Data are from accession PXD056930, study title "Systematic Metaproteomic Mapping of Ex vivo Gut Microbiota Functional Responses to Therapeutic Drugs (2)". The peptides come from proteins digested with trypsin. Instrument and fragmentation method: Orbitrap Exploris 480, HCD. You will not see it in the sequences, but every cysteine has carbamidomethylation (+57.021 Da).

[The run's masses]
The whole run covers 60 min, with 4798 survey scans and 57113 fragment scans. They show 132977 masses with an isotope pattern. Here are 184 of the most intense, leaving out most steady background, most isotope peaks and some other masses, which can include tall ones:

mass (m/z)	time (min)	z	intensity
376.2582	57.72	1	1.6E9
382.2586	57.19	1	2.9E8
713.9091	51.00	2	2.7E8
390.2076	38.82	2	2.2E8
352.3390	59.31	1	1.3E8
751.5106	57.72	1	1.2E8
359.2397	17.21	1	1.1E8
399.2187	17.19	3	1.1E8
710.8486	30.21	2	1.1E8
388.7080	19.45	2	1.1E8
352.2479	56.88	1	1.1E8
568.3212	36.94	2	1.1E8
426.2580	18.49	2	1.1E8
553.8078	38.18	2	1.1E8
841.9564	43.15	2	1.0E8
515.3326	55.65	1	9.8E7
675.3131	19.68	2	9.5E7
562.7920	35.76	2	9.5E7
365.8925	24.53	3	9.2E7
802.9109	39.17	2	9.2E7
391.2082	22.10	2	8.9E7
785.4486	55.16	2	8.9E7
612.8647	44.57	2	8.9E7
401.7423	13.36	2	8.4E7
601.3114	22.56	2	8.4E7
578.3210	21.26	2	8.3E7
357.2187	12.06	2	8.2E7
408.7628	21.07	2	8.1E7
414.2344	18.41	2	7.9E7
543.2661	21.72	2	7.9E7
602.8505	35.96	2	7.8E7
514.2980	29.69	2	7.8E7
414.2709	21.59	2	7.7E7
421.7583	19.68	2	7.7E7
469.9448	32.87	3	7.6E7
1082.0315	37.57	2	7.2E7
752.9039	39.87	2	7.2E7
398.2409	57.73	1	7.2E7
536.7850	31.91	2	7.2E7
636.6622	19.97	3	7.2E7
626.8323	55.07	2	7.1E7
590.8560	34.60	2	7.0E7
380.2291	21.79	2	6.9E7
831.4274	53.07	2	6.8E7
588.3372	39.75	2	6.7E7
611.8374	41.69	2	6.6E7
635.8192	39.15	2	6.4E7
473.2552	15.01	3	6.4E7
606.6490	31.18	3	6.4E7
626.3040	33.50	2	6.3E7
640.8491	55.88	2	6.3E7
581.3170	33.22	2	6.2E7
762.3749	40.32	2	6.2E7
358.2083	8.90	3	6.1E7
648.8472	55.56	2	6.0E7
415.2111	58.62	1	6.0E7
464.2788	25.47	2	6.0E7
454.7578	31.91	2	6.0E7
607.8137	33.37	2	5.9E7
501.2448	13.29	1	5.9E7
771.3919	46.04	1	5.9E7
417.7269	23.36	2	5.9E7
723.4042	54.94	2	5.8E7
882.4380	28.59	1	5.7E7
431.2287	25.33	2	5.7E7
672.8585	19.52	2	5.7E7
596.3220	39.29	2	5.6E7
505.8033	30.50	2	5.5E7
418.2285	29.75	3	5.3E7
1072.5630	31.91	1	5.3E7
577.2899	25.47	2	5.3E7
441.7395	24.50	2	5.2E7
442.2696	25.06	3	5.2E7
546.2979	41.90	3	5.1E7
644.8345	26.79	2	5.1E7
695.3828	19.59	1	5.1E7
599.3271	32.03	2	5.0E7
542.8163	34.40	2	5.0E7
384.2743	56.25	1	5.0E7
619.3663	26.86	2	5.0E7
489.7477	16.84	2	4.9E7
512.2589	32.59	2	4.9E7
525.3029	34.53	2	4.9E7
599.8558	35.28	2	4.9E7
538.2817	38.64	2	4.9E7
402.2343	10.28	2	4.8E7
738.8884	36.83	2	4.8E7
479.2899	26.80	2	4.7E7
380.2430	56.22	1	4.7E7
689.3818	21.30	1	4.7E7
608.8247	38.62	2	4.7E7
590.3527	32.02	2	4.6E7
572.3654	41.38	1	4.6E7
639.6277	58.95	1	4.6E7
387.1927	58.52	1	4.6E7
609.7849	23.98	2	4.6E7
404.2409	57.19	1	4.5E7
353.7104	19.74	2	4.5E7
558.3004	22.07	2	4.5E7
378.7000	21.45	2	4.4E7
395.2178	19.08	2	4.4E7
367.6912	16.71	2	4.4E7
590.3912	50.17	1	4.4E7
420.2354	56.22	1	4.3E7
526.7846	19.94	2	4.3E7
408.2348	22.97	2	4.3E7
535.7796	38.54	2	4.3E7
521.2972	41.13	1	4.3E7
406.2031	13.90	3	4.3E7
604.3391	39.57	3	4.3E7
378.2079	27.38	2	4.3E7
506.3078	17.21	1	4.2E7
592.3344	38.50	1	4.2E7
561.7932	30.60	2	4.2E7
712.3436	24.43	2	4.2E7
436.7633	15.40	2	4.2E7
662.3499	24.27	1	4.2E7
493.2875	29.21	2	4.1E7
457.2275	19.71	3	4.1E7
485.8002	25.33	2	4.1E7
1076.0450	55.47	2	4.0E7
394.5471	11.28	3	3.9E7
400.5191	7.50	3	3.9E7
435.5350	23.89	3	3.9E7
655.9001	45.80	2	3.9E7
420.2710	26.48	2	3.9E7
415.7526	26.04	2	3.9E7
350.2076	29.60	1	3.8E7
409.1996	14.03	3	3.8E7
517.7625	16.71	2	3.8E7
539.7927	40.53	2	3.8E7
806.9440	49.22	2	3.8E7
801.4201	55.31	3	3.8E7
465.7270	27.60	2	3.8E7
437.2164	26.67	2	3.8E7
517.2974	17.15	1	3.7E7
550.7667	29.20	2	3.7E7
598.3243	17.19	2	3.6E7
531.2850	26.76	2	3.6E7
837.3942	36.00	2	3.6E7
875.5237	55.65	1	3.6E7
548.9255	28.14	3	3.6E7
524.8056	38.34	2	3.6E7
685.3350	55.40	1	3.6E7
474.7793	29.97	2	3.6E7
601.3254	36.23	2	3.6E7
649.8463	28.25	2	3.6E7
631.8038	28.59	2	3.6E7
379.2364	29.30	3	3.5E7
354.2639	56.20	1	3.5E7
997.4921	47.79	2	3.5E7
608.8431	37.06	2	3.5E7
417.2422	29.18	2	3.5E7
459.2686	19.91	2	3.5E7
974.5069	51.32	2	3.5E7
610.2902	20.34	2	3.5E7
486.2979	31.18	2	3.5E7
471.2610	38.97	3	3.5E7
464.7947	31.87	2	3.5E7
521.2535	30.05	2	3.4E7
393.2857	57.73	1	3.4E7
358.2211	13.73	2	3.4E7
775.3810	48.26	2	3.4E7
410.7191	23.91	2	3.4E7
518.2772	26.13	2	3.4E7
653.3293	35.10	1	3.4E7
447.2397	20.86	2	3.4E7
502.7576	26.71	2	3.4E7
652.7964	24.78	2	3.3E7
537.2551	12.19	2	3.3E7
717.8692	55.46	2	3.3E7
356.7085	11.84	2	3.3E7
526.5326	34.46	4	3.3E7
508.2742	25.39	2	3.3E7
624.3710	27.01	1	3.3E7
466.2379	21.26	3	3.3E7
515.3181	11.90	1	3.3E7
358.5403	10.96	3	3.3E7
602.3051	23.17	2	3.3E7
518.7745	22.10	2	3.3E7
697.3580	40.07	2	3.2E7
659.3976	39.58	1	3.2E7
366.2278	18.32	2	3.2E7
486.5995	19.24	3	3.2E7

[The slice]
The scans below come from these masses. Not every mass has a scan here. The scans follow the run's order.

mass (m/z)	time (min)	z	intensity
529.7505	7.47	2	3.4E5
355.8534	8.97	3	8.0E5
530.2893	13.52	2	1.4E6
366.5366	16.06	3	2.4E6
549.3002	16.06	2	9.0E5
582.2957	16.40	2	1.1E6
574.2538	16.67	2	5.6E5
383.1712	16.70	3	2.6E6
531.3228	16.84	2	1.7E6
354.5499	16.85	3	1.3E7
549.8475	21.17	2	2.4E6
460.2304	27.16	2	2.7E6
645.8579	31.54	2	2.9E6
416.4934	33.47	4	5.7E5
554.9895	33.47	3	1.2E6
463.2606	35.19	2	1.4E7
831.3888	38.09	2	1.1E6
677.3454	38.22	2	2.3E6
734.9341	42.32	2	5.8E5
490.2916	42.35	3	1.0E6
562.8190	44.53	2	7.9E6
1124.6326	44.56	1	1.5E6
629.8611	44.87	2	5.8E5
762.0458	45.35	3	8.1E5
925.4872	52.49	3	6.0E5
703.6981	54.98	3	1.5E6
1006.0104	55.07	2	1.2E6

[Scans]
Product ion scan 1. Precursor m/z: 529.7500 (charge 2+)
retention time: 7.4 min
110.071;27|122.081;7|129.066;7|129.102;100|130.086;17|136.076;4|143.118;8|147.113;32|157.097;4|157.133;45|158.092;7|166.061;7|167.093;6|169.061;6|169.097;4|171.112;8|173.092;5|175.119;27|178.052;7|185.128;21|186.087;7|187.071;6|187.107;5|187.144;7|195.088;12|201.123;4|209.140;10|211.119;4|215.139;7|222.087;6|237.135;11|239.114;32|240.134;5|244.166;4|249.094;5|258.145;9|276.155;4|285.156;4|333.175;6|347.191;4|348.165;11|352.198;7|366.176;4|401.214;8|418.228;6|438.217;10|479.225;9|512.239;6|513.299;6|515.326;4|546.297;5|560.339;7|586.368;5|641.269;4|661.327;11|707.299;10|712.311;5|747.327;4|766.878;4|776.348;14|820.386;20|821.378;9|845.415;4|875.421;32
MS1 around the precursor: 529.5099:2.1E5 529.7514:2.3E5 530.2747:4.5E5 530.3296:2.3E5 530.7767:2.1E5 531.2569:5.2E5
Best candidate: THLCEAAEK [high]
Ions assigned: 110.071 H immonium, 129.102 y1-H2O+, 130.086 y1-NH3+, 147.113 y1+, 211.119 a2+, 239.114 b2+, 258.145 y2-H2O+, 276.155 y2+, 347.191 y3+, 352.198 b3+, 418.228 y4+, 479.225 y8++, 641.269 b5+, 707.299 y6+, 712.311 b6+, 820.386 y7+

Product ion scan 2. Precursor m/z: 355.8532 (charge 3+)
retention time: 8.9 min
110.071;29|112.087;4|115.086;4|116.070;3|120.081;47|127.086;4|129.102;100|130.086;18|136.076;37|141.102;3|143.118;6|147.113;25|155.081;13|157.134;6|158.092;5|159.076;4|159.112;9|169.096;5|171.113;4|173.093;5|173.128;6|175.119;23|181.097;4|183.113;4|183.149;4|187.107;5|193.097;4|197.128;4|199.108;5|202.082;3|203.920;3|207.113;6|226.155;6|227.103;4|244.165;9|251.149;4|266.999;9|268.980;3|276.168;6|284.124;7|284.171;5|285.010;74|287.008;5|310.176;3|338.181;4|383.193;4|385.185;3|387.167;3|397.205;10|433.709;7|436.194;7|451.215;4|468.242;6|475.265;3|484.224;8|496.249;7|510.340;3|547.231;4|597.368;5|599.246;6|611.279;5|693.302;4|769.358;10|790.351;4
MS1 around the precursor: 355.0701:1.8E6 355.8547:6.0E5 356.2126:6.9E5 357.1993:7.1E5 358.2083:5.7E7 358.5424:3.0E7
Best candidate: AKPGLDGHDR [medium]
Ions assigned: 110.071 H immonium, 112.087 R-NH3 immonium, 158.092 y1-NH3+, 169.096 b4-NH3++, 175.119 y1+, 183.113 b2-NH3+, 385.185 y7++, 433.709 y8++, 484.224 y4+, 599.246 y5+, 769.358 y7+

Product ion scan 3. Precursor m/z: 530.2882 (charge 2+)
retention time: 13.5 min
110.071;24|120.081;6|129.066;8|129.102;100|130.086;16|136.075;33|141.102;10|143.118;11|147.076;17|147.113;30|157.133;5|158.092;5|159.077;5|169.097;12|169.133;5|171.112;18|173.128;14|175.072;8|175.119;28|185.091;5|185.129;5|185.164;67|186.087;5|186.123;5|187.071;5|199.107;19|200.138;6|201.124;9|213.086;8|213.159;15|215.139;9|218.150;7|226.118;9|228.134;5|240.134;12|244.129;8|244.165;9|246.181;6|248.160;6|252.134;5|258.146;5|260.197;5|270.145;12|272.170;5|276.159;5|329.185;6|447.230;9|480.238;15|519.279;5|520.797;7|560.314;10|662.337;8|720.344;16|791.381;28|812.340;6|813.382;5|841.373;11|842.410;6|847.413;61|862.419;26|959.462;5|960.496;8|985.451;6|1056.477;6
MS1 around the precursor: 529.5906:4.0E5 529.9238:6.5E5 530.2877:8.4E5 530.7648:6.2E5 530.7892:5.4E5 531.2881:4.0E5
Best candidate: VIGQDEAVTK [high]
Ions assigned: 129.102 y1-H2O+, 130.086 y1-NH3+, 147.113 y1+, 185.164 a2+, 213.159 b2+, 248.160 y2+, 662.337 y6+, 847.413 y8+, 960.496 y9+

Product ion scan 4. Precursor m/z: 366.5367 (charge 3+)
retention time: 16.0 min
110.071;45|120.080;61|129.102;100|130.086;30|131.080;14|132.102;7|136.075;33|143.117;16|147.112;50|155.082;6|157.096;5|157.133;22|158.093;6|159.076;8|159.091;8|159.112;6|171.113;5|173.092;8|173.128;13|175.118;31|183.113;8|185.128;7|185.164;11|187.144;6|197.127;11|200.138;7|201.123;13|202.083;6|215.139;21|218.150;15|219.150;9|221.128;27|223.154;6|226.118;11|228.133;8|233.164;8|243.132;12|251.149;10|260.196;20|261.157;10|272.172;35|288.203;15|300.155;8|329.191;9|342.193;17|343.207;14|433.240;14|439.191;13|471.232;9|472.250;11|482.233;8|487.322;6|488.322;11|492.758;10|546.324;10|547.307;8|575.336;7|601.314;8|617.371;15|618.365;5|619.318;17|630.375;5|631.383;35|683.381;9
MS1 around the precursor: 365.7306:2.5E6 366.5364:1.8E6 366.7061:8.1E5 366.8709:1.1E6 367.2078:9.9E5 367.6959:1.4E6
Best candidate: LDSVHITANK [high]
Ions assigned: 110.071 H immonium, 129.102 y1-H2O+, 130.086 y1-NH3+, 131.080 y2++, 147.112 y1+, 201.123 a2+, 261.157 y2+, 342.193 y6++, 433.240 y4+, 439.191 internal-DSVH, 492.758 y9++, 546.324 y5+, 683.381 y6+

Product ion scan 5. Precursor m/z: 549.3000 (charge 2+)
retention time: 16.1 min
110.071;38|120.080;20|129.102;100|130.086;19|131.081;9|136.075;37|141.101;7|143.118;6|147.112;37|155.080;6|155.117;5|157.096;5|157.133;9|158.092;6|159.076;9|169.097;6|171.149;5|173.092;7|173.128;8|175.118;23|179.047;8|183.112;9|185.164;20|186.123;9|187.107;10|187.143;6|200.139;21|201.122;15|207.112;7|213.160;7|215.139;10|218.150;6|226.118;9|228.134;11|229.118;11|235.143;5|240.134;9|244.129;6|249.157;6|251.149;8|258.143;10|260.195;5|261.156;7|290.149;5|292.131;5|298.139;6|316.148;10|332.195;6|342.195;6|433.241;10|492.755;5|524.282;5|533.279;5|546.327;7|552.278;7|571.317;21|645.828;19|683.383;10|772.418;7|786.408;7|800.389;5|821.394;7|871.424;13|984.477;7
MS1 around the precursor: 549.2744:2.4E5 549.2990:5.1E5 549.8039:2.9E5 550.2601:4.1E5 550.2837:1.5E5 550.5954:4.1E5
The same neutral mass as scan 4, in a different charge state and at about the same time. The peaks in common include scan 4's y1+, y2+, y4+, y5+, y6+, y6++ and y9++.
Best candidate: LDSVHITANK [high]
Ions assigned: 110.071 H immonium, 129.102 y1-H2O+, 130.086 y1-NH3+, 147.112 y1+, 201.122 a2+, 229.118 b2+, 244.129 y2-NH3+, 261.156 y2+, 298.139 b3-H2O+, 316.148 b3+, 332.195 y3+, 342.195 y6++, 433.241 y4+, 492.755 y9++, 524.282 a5+, 546.327 y5+, 552.278 b5+, 683.383 y6+

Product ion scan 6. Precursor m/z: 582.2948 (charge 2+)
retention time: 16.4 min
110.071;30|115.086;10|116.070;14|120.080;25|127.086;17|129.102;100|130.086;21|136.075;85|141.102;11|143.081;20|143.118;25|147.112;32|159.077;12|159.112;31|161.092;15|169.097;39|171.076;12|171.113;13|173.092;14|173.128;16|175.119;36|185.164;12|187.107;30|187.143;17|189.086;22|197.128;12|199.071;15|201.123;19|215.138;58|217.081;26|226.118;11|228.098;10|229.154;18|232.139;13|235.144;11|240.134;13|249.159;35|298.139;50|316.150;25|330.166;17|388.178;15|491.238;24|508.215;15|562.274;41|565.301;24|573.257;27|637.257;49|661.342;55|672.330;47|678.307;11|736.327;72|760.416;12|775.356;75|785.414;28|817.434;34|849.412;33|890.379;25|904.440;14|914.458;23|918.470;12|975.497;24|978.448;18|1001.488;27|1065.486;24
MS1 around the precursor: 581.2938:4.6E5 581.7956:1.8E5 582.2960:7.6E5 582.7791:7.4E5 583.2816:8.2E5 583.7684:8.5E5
Best candidate: STGTGVVAGGAMR [high]
Ions assigned: 161.092 a2+, 171.076 b2-H2O+, 175.119 y1+, 189.086 b2+, 228.098 b3-H2O+, 491.238 y5+, 562.274 y6+, 661.342 y7+, 760.416 y8+, 817.434 y9+, 918.470 y10+, 975.497 y11+

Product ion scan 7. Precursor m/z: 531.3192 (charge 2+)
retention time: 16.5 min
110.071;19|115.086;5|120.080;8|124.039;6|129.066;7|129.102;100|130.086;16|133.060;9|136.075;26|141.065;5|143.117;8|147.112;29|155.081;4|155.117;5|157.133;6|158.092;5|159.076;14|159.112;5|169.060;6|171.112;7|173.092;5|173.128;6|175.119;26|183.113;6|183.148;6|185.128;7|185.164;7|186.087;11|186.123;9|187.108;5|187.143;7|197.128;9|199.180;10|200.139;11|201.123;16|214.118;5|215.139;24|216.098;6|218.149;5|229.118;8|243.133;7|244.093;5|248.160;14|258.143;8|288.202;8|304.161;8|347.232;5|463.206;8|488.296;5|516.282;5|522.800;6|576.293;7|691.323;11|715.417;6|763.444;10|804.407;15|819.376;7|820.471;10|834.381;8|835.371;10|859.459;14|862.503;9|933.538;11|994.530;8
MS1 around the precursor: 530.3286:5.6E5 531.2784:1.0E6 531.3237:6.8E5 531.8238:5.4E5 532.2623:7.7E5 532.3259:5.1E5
Best candidate: KAVGPYVVTK [high]
Ions assigned: 129.102 y1-H2O+, 130.086 y1-NH3+, 136.075 Y immonium, 147.112 y1+, 183.113 b2-NH3+, 200.139 b2+, 248.160 y2+, 347.232 y3+, 522.800 p-NH3++, 715.417 b7+, 763.444 y7+, 862.503 y8+, 933.538 y9+

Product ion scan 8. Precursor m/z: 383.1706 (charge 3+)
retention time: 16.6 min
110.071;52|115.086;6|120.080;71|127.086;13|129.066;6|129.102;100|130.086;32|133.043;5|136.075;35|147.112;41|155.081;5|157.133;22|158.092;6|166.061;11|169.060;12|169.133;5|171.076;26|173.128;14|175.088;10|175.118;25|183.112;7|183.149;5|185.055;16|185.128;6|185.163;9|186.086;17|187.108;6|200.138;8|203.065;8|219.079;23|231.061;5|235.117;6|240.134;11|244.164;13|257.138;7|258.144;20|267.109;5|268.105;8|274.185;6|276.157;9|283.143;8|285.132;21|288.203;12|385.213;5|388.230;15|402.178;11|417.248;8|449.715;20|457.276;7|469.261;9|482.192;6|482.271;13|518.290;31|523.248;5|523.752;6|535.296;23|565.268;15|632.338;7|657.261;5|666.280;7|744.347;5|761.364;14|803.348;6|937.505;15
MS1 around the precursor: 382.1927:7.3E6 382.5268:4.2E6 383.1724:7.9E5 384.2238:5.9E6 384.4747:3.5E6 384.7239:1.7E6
Best candidate: LACHDFCPK [high]
Ions assigned: 110.071 H immonium, 120.080 F immonium, 129.102 y1-H2O+, 130.086 y1-NH3+, 133.043 C(cam) immonium, 147.112 y1+, 157.133 a2+, 185.128 b2+, 244.164 y2+, 402.178 y6++, 482.192 y7++, 666.280 y5+, 803.348 y6+

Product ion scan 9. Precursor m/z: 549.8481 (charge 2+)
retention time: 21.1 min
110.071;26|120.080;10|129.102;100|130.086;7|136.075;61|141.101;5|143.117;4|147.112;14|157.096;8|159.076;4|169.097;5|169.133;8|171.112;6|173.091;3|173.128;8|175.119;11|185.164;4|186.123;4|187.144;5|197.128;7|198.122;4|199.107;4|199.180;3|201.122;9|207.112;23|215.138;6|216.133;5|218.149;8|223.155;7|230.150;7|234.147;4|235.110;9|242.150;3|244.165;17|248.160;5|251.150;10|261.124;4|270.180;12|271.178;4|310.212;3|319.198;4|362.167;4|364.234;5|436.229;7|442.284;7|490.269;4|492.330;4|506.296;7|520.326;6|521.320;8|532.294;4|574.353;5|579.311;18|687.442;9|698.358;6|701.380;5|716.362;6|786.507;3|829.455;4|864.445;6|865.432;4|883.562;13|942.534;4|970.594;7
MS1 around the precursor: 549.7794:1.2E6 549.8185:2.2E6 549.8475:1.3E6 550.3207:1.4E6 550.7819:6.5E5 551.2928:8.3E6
Best candidate: KSPVILQVSK [fairly high]
Ions assigned: 129.102 y1-H2O+, 130.086 y1-NH3+, 147.112 y1+, 198.122 b2-H2O+, 199.107 b2-NH3+, 216.133 b2+, 234.147 y2+, 442.284 y8++, 574.353 y5+, 687.442 y6+, 786.507 y7+, 883.562 y8+, 970.594 y9+

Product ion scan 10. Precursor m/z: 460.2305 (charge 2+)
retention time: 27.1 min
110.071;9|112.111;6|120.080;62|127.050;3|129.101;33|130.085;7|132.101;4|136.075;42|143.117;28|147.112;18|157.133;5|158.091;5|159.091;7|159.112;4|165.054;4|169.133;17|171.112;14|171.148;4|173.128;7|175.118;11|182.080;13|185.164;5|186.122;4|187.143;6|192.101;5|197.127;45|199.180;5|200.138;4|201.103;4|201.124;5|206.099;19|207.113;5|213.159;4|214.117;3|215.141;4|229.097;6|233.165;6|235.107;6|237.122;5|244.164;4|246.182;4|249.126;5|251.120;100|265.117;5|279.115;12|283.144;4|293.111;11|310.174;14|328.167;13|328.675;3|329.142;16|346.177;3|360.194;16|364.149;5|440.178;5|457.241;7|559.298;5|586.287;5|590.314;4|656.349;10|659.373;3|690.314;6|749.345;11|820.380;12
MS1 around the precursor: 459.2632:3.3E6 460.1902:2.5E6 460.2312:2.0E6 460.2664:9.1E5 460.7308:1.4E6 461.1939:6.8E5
Best candidate: VAYEFYK [high]
Ions assigned: 120.080 F immonium, 129.101 y1-H2O+, 130.085 y1-NH3+, 136.075 Y immonium, 143.117 a2+, 147.112 y1+, 171.112 b2+, 310.174 y2+, 364.149 internal-AYE, 440.178 internal-YEF, 457.241 y3+, 586.287 y4+, 749.345 y5+, 820.380 y6+

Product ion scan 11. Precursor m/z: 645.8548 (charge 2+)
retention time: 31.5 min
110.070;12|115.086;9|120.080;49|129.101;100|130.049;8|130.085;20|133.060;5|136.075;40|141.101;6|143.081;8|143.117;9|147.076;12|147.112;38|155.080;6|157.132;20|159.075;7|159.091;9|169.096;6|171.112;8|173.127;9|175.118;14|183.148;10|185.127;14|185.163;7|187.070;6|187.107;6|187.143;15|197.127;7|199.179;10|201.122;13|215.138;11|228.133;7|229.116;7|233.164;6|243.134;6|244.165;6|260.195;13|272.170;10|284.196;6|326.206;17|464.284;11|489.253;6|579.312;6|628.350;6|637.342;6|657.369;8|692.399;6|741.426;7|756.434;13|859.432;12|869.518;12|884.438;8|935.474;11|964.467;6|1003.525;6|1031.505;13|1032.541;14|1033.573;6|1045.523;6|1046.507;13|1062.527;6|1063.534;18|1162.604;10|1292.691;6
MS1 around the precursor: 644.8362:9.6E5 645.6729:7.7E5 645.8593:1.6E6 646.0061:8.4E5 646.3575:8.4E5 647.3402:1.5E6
Best candidate: no reliable match

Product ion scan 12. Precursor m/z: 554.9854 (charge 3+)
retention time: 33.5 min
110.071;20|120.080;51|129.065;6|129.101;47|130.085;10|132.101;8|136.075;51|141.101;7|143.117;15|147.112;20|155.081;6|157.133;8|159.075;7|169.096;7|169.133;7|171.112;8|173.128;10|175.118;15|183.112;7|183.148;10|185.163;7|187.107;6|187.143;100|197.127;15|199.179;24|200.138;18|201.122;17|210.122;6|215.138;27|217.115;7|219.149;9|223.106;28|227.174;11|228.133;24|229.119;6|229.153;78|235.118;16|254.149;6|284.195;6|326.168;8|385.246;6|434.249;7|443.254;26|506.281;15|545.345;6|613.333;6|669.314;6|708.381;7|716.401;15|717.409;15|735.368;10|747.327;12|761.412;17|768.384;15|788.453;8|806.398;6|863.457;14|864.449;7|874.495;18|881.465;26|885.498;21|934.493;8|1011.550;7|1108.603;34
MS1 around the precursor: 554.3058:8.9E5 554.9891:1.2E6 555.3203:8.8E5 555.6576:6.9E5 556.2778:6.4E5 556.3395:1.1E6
Best candidate: TIQVIPHITDEIKR [fairly high]
Ions assigned: 110.071 H immonium, 175.118 y1+, 187.143 a2+, 197.127 b2-H2O+, 200.138 y3-NH3++, 215.138 b2+, 326.168 b3-NH3+, 506.281 y8++, 716.401 y12-NH3++, 761.412 y6+, 874.495 y7+, 1011.550 y8+, 1108.603 y9+

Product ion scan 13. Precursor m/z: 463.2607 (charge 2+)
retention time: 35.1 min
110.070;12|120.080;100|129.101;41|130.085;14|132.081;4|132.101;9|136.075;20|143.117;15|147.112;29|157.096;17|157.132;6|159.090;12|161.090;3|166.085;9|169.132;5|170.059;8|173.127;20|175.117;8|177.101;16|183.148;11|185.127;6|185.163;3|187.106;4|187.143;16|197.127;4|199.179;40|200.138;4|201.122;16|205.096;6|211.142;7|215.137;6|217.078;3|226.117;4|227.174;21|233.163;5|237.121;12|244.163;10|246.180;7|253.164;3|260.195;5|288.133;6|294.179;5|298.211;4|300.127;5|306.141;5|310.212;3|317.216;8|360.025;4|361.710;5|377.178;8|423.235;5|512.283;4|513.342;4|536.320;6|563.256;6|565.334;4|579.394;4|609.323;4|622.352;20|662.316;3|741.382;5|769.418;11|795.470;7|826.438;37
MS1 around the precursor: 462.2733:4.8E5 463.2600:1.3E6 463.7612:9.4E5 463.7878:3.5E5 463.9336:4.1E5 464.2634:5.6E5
Best candidate: VGFGTFAVK [high]
Ions assigned: 120.080 F immonium, 129.101 a2+, 130.085 y1-NH3+, 147.112 y1+, 157.096 b2+, 177.101 internal-GF-CO, 205.096 internal-GF, 246.180 y2+, 288.133 internal-FGT-H2O, 306.141 internal-FGT, 317.216 y3+, 377.178 internal-GTFA, 565.334 y5+, 622.352 y6+, 769.418 y7+, 826.438 y8+

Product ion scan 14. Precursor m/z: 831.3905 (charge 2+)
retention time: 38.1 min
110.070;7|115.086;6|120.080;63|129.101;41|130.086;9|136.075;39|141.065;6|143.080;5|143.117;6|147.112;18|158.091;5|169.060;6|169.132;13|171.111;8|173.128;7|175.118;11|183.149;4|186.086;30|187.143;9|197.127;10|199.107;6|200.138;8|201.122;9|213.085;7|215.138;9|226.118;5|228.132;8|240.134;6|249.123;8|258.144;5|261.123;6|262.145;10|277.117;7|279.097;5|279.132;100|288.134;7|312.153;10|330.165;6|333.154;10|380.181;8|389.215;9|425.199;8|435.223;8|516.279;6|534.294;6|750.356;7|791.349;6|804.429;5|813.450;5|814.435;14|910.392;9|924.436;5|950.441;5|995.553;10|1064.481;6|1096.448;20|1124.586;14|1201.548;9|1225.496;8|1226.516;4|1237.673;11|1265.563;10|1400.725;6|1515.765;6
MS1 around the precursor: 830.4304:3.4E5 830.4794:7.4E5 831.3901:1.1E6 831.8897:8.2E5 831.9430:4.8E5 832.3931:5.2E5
Best candidate: AKTEEYIDNFATPY [medium]
Ions assigned: 120.080 F immonium, 136.075 Y immonium, 200.138 b2+, 261.123 y2-H2O+, 279.132 y2+, 333.154 internal-NFA, 380.181 y3+, 950.441 b8+, 1064.481 b9+, 1265.563 b11-NH3+

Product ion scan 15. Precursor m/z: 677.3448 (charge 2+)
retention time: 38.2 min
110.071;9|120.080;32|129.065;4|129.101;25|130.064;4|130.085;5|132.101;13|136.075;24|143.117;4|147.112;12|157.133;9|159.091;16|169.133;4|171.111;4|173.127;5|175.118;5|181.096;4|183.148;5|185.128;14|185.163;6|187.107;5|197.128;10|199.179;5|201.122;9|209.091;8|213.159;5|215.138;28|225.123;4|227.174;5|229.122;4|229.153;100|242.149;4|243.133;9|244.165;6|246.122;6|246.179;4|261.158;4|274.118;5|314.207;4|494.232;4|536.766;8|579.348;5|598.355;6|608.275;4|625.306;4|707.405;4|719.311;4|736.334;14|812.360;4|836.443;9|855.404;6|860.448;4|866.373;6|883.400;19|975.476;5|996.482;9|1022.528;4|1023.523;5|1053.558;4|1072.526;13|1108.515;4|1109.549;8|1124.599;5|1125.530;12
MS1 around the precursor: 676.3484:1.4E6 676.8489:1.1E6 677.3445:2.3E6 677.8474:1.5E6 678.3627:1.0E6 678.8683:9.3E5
Best candidate: ELSWEQGYIVK via the M+2 peak [fairly high]
Ions assigned: 129.101 y1-H2O+, 130.085 y1-NH3+, 136.075 Y immonium, 147.112 y1+, 159.091 W immonium, 215.138 a2+, 225.123 b2-H2O+, 229.153 y2-NH3+, 243.133 b2+, 246.179 y2+, 579.348 y5+, 707.405 y6+, 812.360 b7-H2O+, 836.443 y7+, 1022.528 y8+, 1023.523 y8+ M+1, 1109.549 y9+

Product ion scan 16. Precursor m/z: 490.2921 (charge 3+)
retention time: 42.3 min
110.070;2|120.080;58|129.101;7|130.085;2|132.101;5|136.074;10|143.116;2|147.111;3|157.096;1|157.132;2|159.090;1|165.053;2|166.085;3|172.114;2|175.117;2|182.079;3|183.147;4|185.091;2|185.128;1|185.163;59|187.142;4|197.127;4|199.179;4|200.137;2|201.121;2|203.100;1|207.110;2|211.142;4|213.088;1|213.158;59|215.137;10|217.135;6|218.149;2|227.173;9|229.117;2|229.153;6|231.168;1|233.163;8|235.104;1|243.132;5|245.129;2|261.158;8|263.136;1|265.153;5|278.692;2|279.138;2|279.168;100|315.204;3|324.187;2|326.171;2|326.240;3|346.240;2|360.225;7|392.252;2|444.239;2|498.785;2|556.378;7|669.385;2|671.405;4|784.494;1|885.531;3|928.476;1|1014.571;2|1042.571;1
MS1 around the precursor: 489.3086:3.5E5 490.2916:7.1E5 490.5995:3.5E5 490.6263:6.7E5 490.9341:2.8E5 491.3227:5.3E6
Best candidate: ELVLETIDPLKAK [fairly high]
Ions assigned: 129.101 y1-H2O+, 130.085 y1-NH3+, 147.111 y1+, 200.137 y2-H2O+, 201.121 y2-NH3+, 215.137 a2+, 218.149 y2+, 243.132 b2+, 278.692 y5++, 324.187 b3-H2O+, 346.240 y3+, 498.785 y9-H2O++, 556.378 y5+, 671.405 y6+, 784.494 y7+, 885.531 y8+, 1014.571 y9+

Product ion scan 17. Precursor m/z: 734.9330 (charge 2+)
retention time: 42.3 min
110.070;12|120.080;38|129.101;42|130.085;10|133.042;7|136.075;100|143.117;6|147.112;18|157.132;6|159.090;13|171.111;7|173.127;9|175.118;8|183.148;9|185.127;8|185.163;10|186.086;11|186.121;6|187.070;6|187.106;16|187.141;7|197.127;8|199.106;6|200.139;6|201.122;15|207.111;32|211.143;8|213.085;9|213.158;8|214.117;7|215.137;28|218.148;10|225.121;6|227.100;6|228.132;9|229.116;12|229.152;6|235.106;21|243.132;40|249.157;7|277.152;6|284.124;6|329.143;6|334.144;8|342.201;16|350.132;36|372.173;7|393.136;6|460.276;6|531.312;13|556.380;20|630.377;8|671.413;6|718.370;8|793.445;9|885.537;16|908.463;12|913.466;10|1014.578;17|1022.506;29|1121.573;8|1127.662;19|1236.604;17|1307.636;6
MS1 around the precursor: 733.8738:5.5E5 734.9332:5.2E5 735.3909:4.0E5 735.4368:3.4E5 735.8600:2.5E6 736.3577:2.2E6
Same neutral mass as scan 16, in a different charge state and at about the same time. Shared peaks include scan 16's b2+, y1+, y2+, y5+, y6+, y8+ and y9+.
Best candidate: ELVLETIDPLKAK [high]
Ions assigned: 129.101 y1-H2O+, 130.085 y1-NH3+, 147.112 y1+, 200.139 y2-H2O+, 201.122 y2-NH3+, 215.137 a2+, 218.148 y2+, 225.121 b2-H2O+, 243.132 b2+, 342.201 b3+, 556.380 y5+, 671.413 y6+, 885.537 y8+, 1014.578 y9+, 1127.662 y10+

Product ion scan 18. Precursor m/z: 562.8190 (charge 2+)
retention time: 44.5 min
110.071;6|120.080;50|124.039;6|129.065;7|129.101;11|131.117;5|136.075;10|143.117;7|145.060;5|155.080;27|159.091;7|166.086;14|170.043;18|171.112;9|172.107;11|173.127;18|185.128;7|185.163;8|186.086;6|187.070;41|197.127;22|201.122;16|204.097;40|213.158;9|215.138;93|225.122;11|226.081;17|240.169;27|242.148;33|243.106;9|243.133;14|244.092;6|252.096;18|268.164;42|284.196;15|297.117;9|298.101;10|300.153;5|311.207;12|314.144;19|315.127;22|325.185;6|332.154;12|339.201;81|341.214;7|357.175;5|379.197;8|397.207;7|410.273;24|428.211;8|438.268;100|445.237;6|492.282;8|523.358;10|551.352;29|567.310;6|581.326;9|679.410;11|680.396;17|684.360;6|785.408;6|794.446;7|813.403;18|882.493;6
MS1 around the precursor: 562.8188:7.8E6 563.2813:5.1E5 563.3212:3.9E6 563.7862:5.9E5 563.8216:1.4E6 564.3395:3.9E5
Best candidate: ELPGIAVIQNA [high]
Ions assigned: 186.086 y2-H2O+, 187.070 y2-NH3+, 204.097 y2+, 215.138 a2+, 225.122 b2-H2O+, 242.148 internal-GIA, 243.133 b2+, 268.164 internal-LPG, 284.196 internal-IAV, 314.144 y3-H2O+, 315.127 y3-NH3+, 332.154 y3+, 339.201 internal-PGIA, 341.214 internal-VIQ, 379.197 b4-H2O+, 397.207 b4+, 428.211 y4-NH3+, 438.268 internal-PGIAV, 445.237 y4+, 492.282 b5-H2O+, 551.352 internal-PGIAVI, 581.326 b6+, 680.396 b7+, 882.493 y9+

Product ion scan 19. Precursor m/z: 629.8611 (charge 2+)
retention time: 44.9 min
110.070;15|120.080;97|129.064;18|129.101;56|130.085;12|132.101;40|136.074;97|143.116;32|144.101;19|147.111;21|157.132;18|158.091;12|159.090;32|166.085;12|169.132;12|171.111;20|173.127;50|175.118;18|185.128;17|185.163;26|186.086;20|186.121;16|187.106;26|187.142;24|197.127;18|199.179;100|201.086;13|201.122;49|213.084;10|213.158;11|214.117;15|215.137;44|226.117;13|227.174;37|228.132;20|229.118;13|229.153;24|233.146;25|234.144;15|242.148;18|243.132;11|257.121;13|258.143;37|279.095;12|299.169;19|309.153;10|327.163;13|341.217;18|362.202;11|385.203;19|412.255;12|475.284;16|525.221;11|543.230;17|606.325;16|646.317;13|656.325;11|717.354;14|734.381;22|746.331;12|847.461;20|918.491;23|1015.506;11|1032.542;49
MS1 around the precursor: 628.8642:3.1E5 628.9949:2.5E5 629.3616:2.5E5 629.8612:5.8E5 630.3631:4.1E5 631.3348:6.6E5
Best candidate: IINALQMLQSK [high]
Ions assigned: 129.101 y1-H2O+, 130.085 y1-NH3+, 147.111 y1+, 199.179 a2+, 227.174 b2+, 234.144 y2+, 299.169 internal-INA, 341.217 b3+, 362.202 y3+, 412.255 b4+, 475.284 y4+, 606.325 y5+, 717.354 y6-NH3+, 734.381 y6+, 847.461 y7+, 918.491 y8+, 1015.506 y9-NH3+, 1032.542 y9+

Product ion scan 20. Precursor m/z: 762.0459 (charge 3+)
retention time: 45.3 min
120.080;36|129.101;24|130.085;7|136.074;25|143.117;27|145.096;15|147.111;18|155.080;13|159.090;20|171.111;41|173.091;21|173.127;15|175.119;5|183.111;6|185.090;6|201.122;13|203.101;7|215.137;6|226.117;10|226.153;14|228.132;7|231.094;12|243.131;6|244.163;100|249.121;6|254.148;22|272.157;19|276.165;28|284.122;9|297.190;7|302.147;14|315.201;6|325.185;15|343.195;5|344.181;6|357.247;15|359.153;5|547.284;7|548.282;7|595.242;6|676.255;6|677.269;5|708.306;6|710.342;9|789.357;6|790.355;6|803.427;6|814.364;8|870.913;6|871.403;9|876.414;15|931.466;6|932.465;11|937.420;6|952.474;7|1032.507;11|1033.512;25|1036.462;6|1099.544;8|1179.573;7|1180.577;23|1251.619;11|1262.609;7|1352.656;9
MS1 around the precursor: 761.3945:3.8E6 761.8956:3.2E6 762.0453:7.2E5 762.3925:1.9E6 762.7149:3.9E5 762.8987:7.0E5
Best candidate: VTTELLSDYYFNKYGVDTR [high]
Ions assigned: 120.080 F immonium, 136.074 Y immonium, 173.127 a2+, 175.119 y1+, 183.111 b2-H2O+, 201.122 b2+, 276.165 y2+, 344.181 internal-TEL, 547.284 y5+, 710.342 y6+, 814.364 y13++, 870.913 y14++, 952.474 y8+, 1033.512 y17-H2O++, 1099.544 y9+, 1262.609 y10+

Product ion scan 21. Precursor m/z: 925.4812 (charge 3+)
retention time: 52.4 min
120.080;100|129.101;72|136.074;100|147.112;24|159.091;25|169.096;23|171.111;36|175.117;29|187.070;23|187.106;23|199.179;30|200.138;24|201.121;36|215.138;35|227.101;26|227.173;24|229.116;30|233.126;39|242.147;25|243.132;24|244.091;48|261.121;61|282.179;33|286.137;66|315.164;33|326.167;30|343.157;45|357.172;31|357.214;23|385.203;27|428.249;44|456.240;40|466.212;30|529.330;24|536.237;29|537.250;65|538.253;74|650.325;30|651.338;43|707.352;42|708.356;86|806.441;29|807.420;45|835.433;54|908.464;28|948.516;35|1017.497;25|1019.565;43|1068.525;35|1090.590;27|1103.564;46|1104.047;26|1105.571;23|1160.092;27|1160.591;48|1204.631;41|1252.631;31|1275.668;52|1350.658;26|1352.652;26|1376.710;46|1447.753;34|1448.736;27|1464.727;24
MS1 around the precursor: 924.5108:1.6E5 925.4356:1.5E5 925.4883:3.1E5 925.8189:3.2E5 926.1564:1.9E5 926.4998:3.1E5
Best candidate: IGEGVIATSELADAATANAAIAADKFQR [high]
Ions assigned: 120.080 F immonium, 171.111 b2+, 175.117 y1+, 244.091 internal-GEG, 286.137 internal-EGV, 315.164 internal-ADK, 343.157 internal-GEGV, 357.172 b4+, 428.249 a5+, 456.240 b5+, 835.433 y7+, 948.516 y8+, 1017.497 y20++, 1090.590 y10+, 1160.092 y23++, 1160.591 y23++ M+1, 1204.631 y11+, 1275.668 y12+, 1376.710 y13+, 1447.753 y14+

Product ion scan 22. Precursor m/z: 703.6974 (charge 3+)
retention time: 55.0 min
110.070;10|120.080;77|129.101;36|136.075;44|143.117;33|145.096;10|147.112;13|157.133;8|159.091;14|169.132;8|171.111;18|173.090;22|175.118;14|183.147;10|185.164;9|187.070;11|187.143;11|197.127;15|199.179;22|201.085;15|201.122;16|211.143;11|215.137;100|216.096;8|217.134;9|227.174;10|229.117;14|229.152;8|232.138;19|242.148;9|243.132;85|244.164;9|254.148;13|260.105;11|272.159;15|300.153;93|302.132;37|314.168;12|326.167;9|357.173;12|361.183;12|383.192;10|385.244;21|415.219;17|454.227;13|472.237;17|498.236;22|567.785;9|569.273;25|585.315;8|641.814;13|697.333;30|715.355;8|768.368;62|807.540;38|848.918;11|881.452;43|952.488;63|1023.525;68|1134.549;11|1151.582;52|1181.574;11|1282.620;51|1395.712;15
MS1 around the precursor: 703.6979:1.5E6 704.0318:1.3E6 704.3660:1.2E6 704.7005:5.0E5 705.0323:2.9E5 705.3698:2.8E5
Best candidate: IEGITAEIMQAALAQAHEGR [high]
Ions assigned: 110.070 H immonium, 143.117 internal-GI-CO, 145.096 internal-TA-CO, 171.111 internal-GI, 173.090 internal-TA, 175.118 y1+, 187.070 internal-EG, 201.085 internal-AE, 215.137 a2+, 232.138 y2+, 243.132 b2+, 260.105 internal-MQ, 272.159 a3+, 300.153 b3+, 302.132 internal-TAE, 314.168 internal-AEI, 361.183 y3+, 498.236 y4+, 567.785 y11-NH3++, 569.273 y5+, 585.315 b6+, 641.814 y12++, 697.333 y6+, 768.368 y7+, 848.918 y16++, 881.452 y8+, 952.488 y9+, 1023.525 y10+, 1134.549 y11-NH3+, 1151.582 y11+, 1282.620 y12+, 1395.712 y13+

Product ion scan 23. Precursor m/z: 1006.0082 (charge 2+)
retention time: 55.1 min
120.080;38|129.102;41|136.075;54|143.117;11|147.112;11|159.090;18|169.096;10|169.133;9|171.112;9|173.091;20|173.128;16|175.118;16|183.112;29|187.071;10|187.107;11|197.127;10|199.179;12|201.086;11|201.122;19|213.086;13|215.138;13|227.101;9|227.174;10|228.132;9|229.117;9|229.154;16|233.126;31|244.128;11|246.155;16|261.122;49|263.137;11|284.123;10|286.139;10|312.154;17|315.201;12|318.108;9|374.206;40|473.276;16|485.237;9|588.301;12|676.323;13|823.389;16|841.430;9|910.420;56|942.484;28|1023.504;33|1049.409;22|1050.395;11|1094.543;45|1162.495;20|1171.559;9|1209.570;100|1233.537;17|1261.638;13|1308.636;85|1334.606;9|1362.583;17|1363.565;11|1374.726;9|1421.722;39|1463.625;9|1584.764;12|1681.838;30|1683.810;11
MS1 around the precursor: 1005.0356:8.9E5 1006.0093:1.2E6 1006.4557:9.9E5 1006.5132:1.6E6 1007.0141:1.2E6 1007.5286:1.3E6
Best candidate: VTEPYLVDALSFTEAEAR [high]
Ions assigned: 120.080 F immonium, 136.075 Y immonium, 173.091 internal-EA-CO, 173.128 a2+, 175.118 y1+, 183.112 b2-H2O+, 187.071 internal-DA, 201.086 internal-EA, 201.122 b2+, 227.101 internal-EP, 233.126 internal-PY-CO, 246.155 y2+, 261.122 internal-PY, 286.139 internal-VDA, 312.154 b3-H2O+, 374.206 internal-PYL, 473.276 internal-PYLV, 588.301 internal-PYLVD, 676.323 y6+, 823.389 y7+, 910.420 y8+, 1023.504 y9+, 1094.543 y10+, 1209.570 y11+, 1308.636 y12+, 1421.722 y13+, 1681.838 y15+

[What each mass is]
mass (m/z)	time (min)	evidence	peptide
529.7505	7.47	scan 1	THLCEAAEK
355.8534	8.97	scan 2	AKPGLDGHDR (uncertain)
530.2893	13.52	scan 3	VIGQDEAVTK
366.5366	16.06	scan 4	LDSVHITANK
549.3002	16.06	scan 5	LDSVHITANK
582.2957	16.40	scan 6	STGTGVVAGGAMR
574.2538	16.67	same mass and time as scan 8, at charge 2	LACHDFCPK
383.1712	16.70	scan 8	LACHDFCPK
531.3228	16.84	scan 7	KAVGPYVVTK
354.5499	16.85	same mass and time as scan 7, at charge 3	KAVGPYVVTK
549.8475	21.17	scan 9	KSPVILQVSK
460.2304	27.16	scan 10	VAYEFYK
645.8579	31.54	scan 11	no label
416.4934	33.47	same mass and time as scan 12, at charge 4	TIQVIPHITDEIKR
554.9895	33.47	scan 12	TIQVIPHITDEIKR
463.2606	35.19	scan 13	VGFGTFAVK
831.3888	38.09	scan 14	AKTEEYIDNFATPY (uncertain)
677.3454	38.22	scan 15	ELSWEQGYIVK via the M+2 peak
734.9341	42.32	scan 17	ELVLETIDPLKAK
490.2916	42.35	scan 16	ELVLETIDPLKAK
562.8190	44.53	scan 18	ELPGIAVIQNA
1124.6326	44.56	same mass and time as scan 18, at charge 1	ELPGIAVIQNA
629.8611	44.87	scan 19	IINALQMLQSK
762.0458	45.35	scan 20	VTTELLSDYYFNKYGVDTR
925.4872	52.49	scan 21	IGEGVIATSELADAATANAAIAADKFQR
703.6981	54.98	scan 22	IEGITAEIMQAALAQAHEGR
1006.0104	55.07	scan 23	VTEPYLVDALSFTEAEAR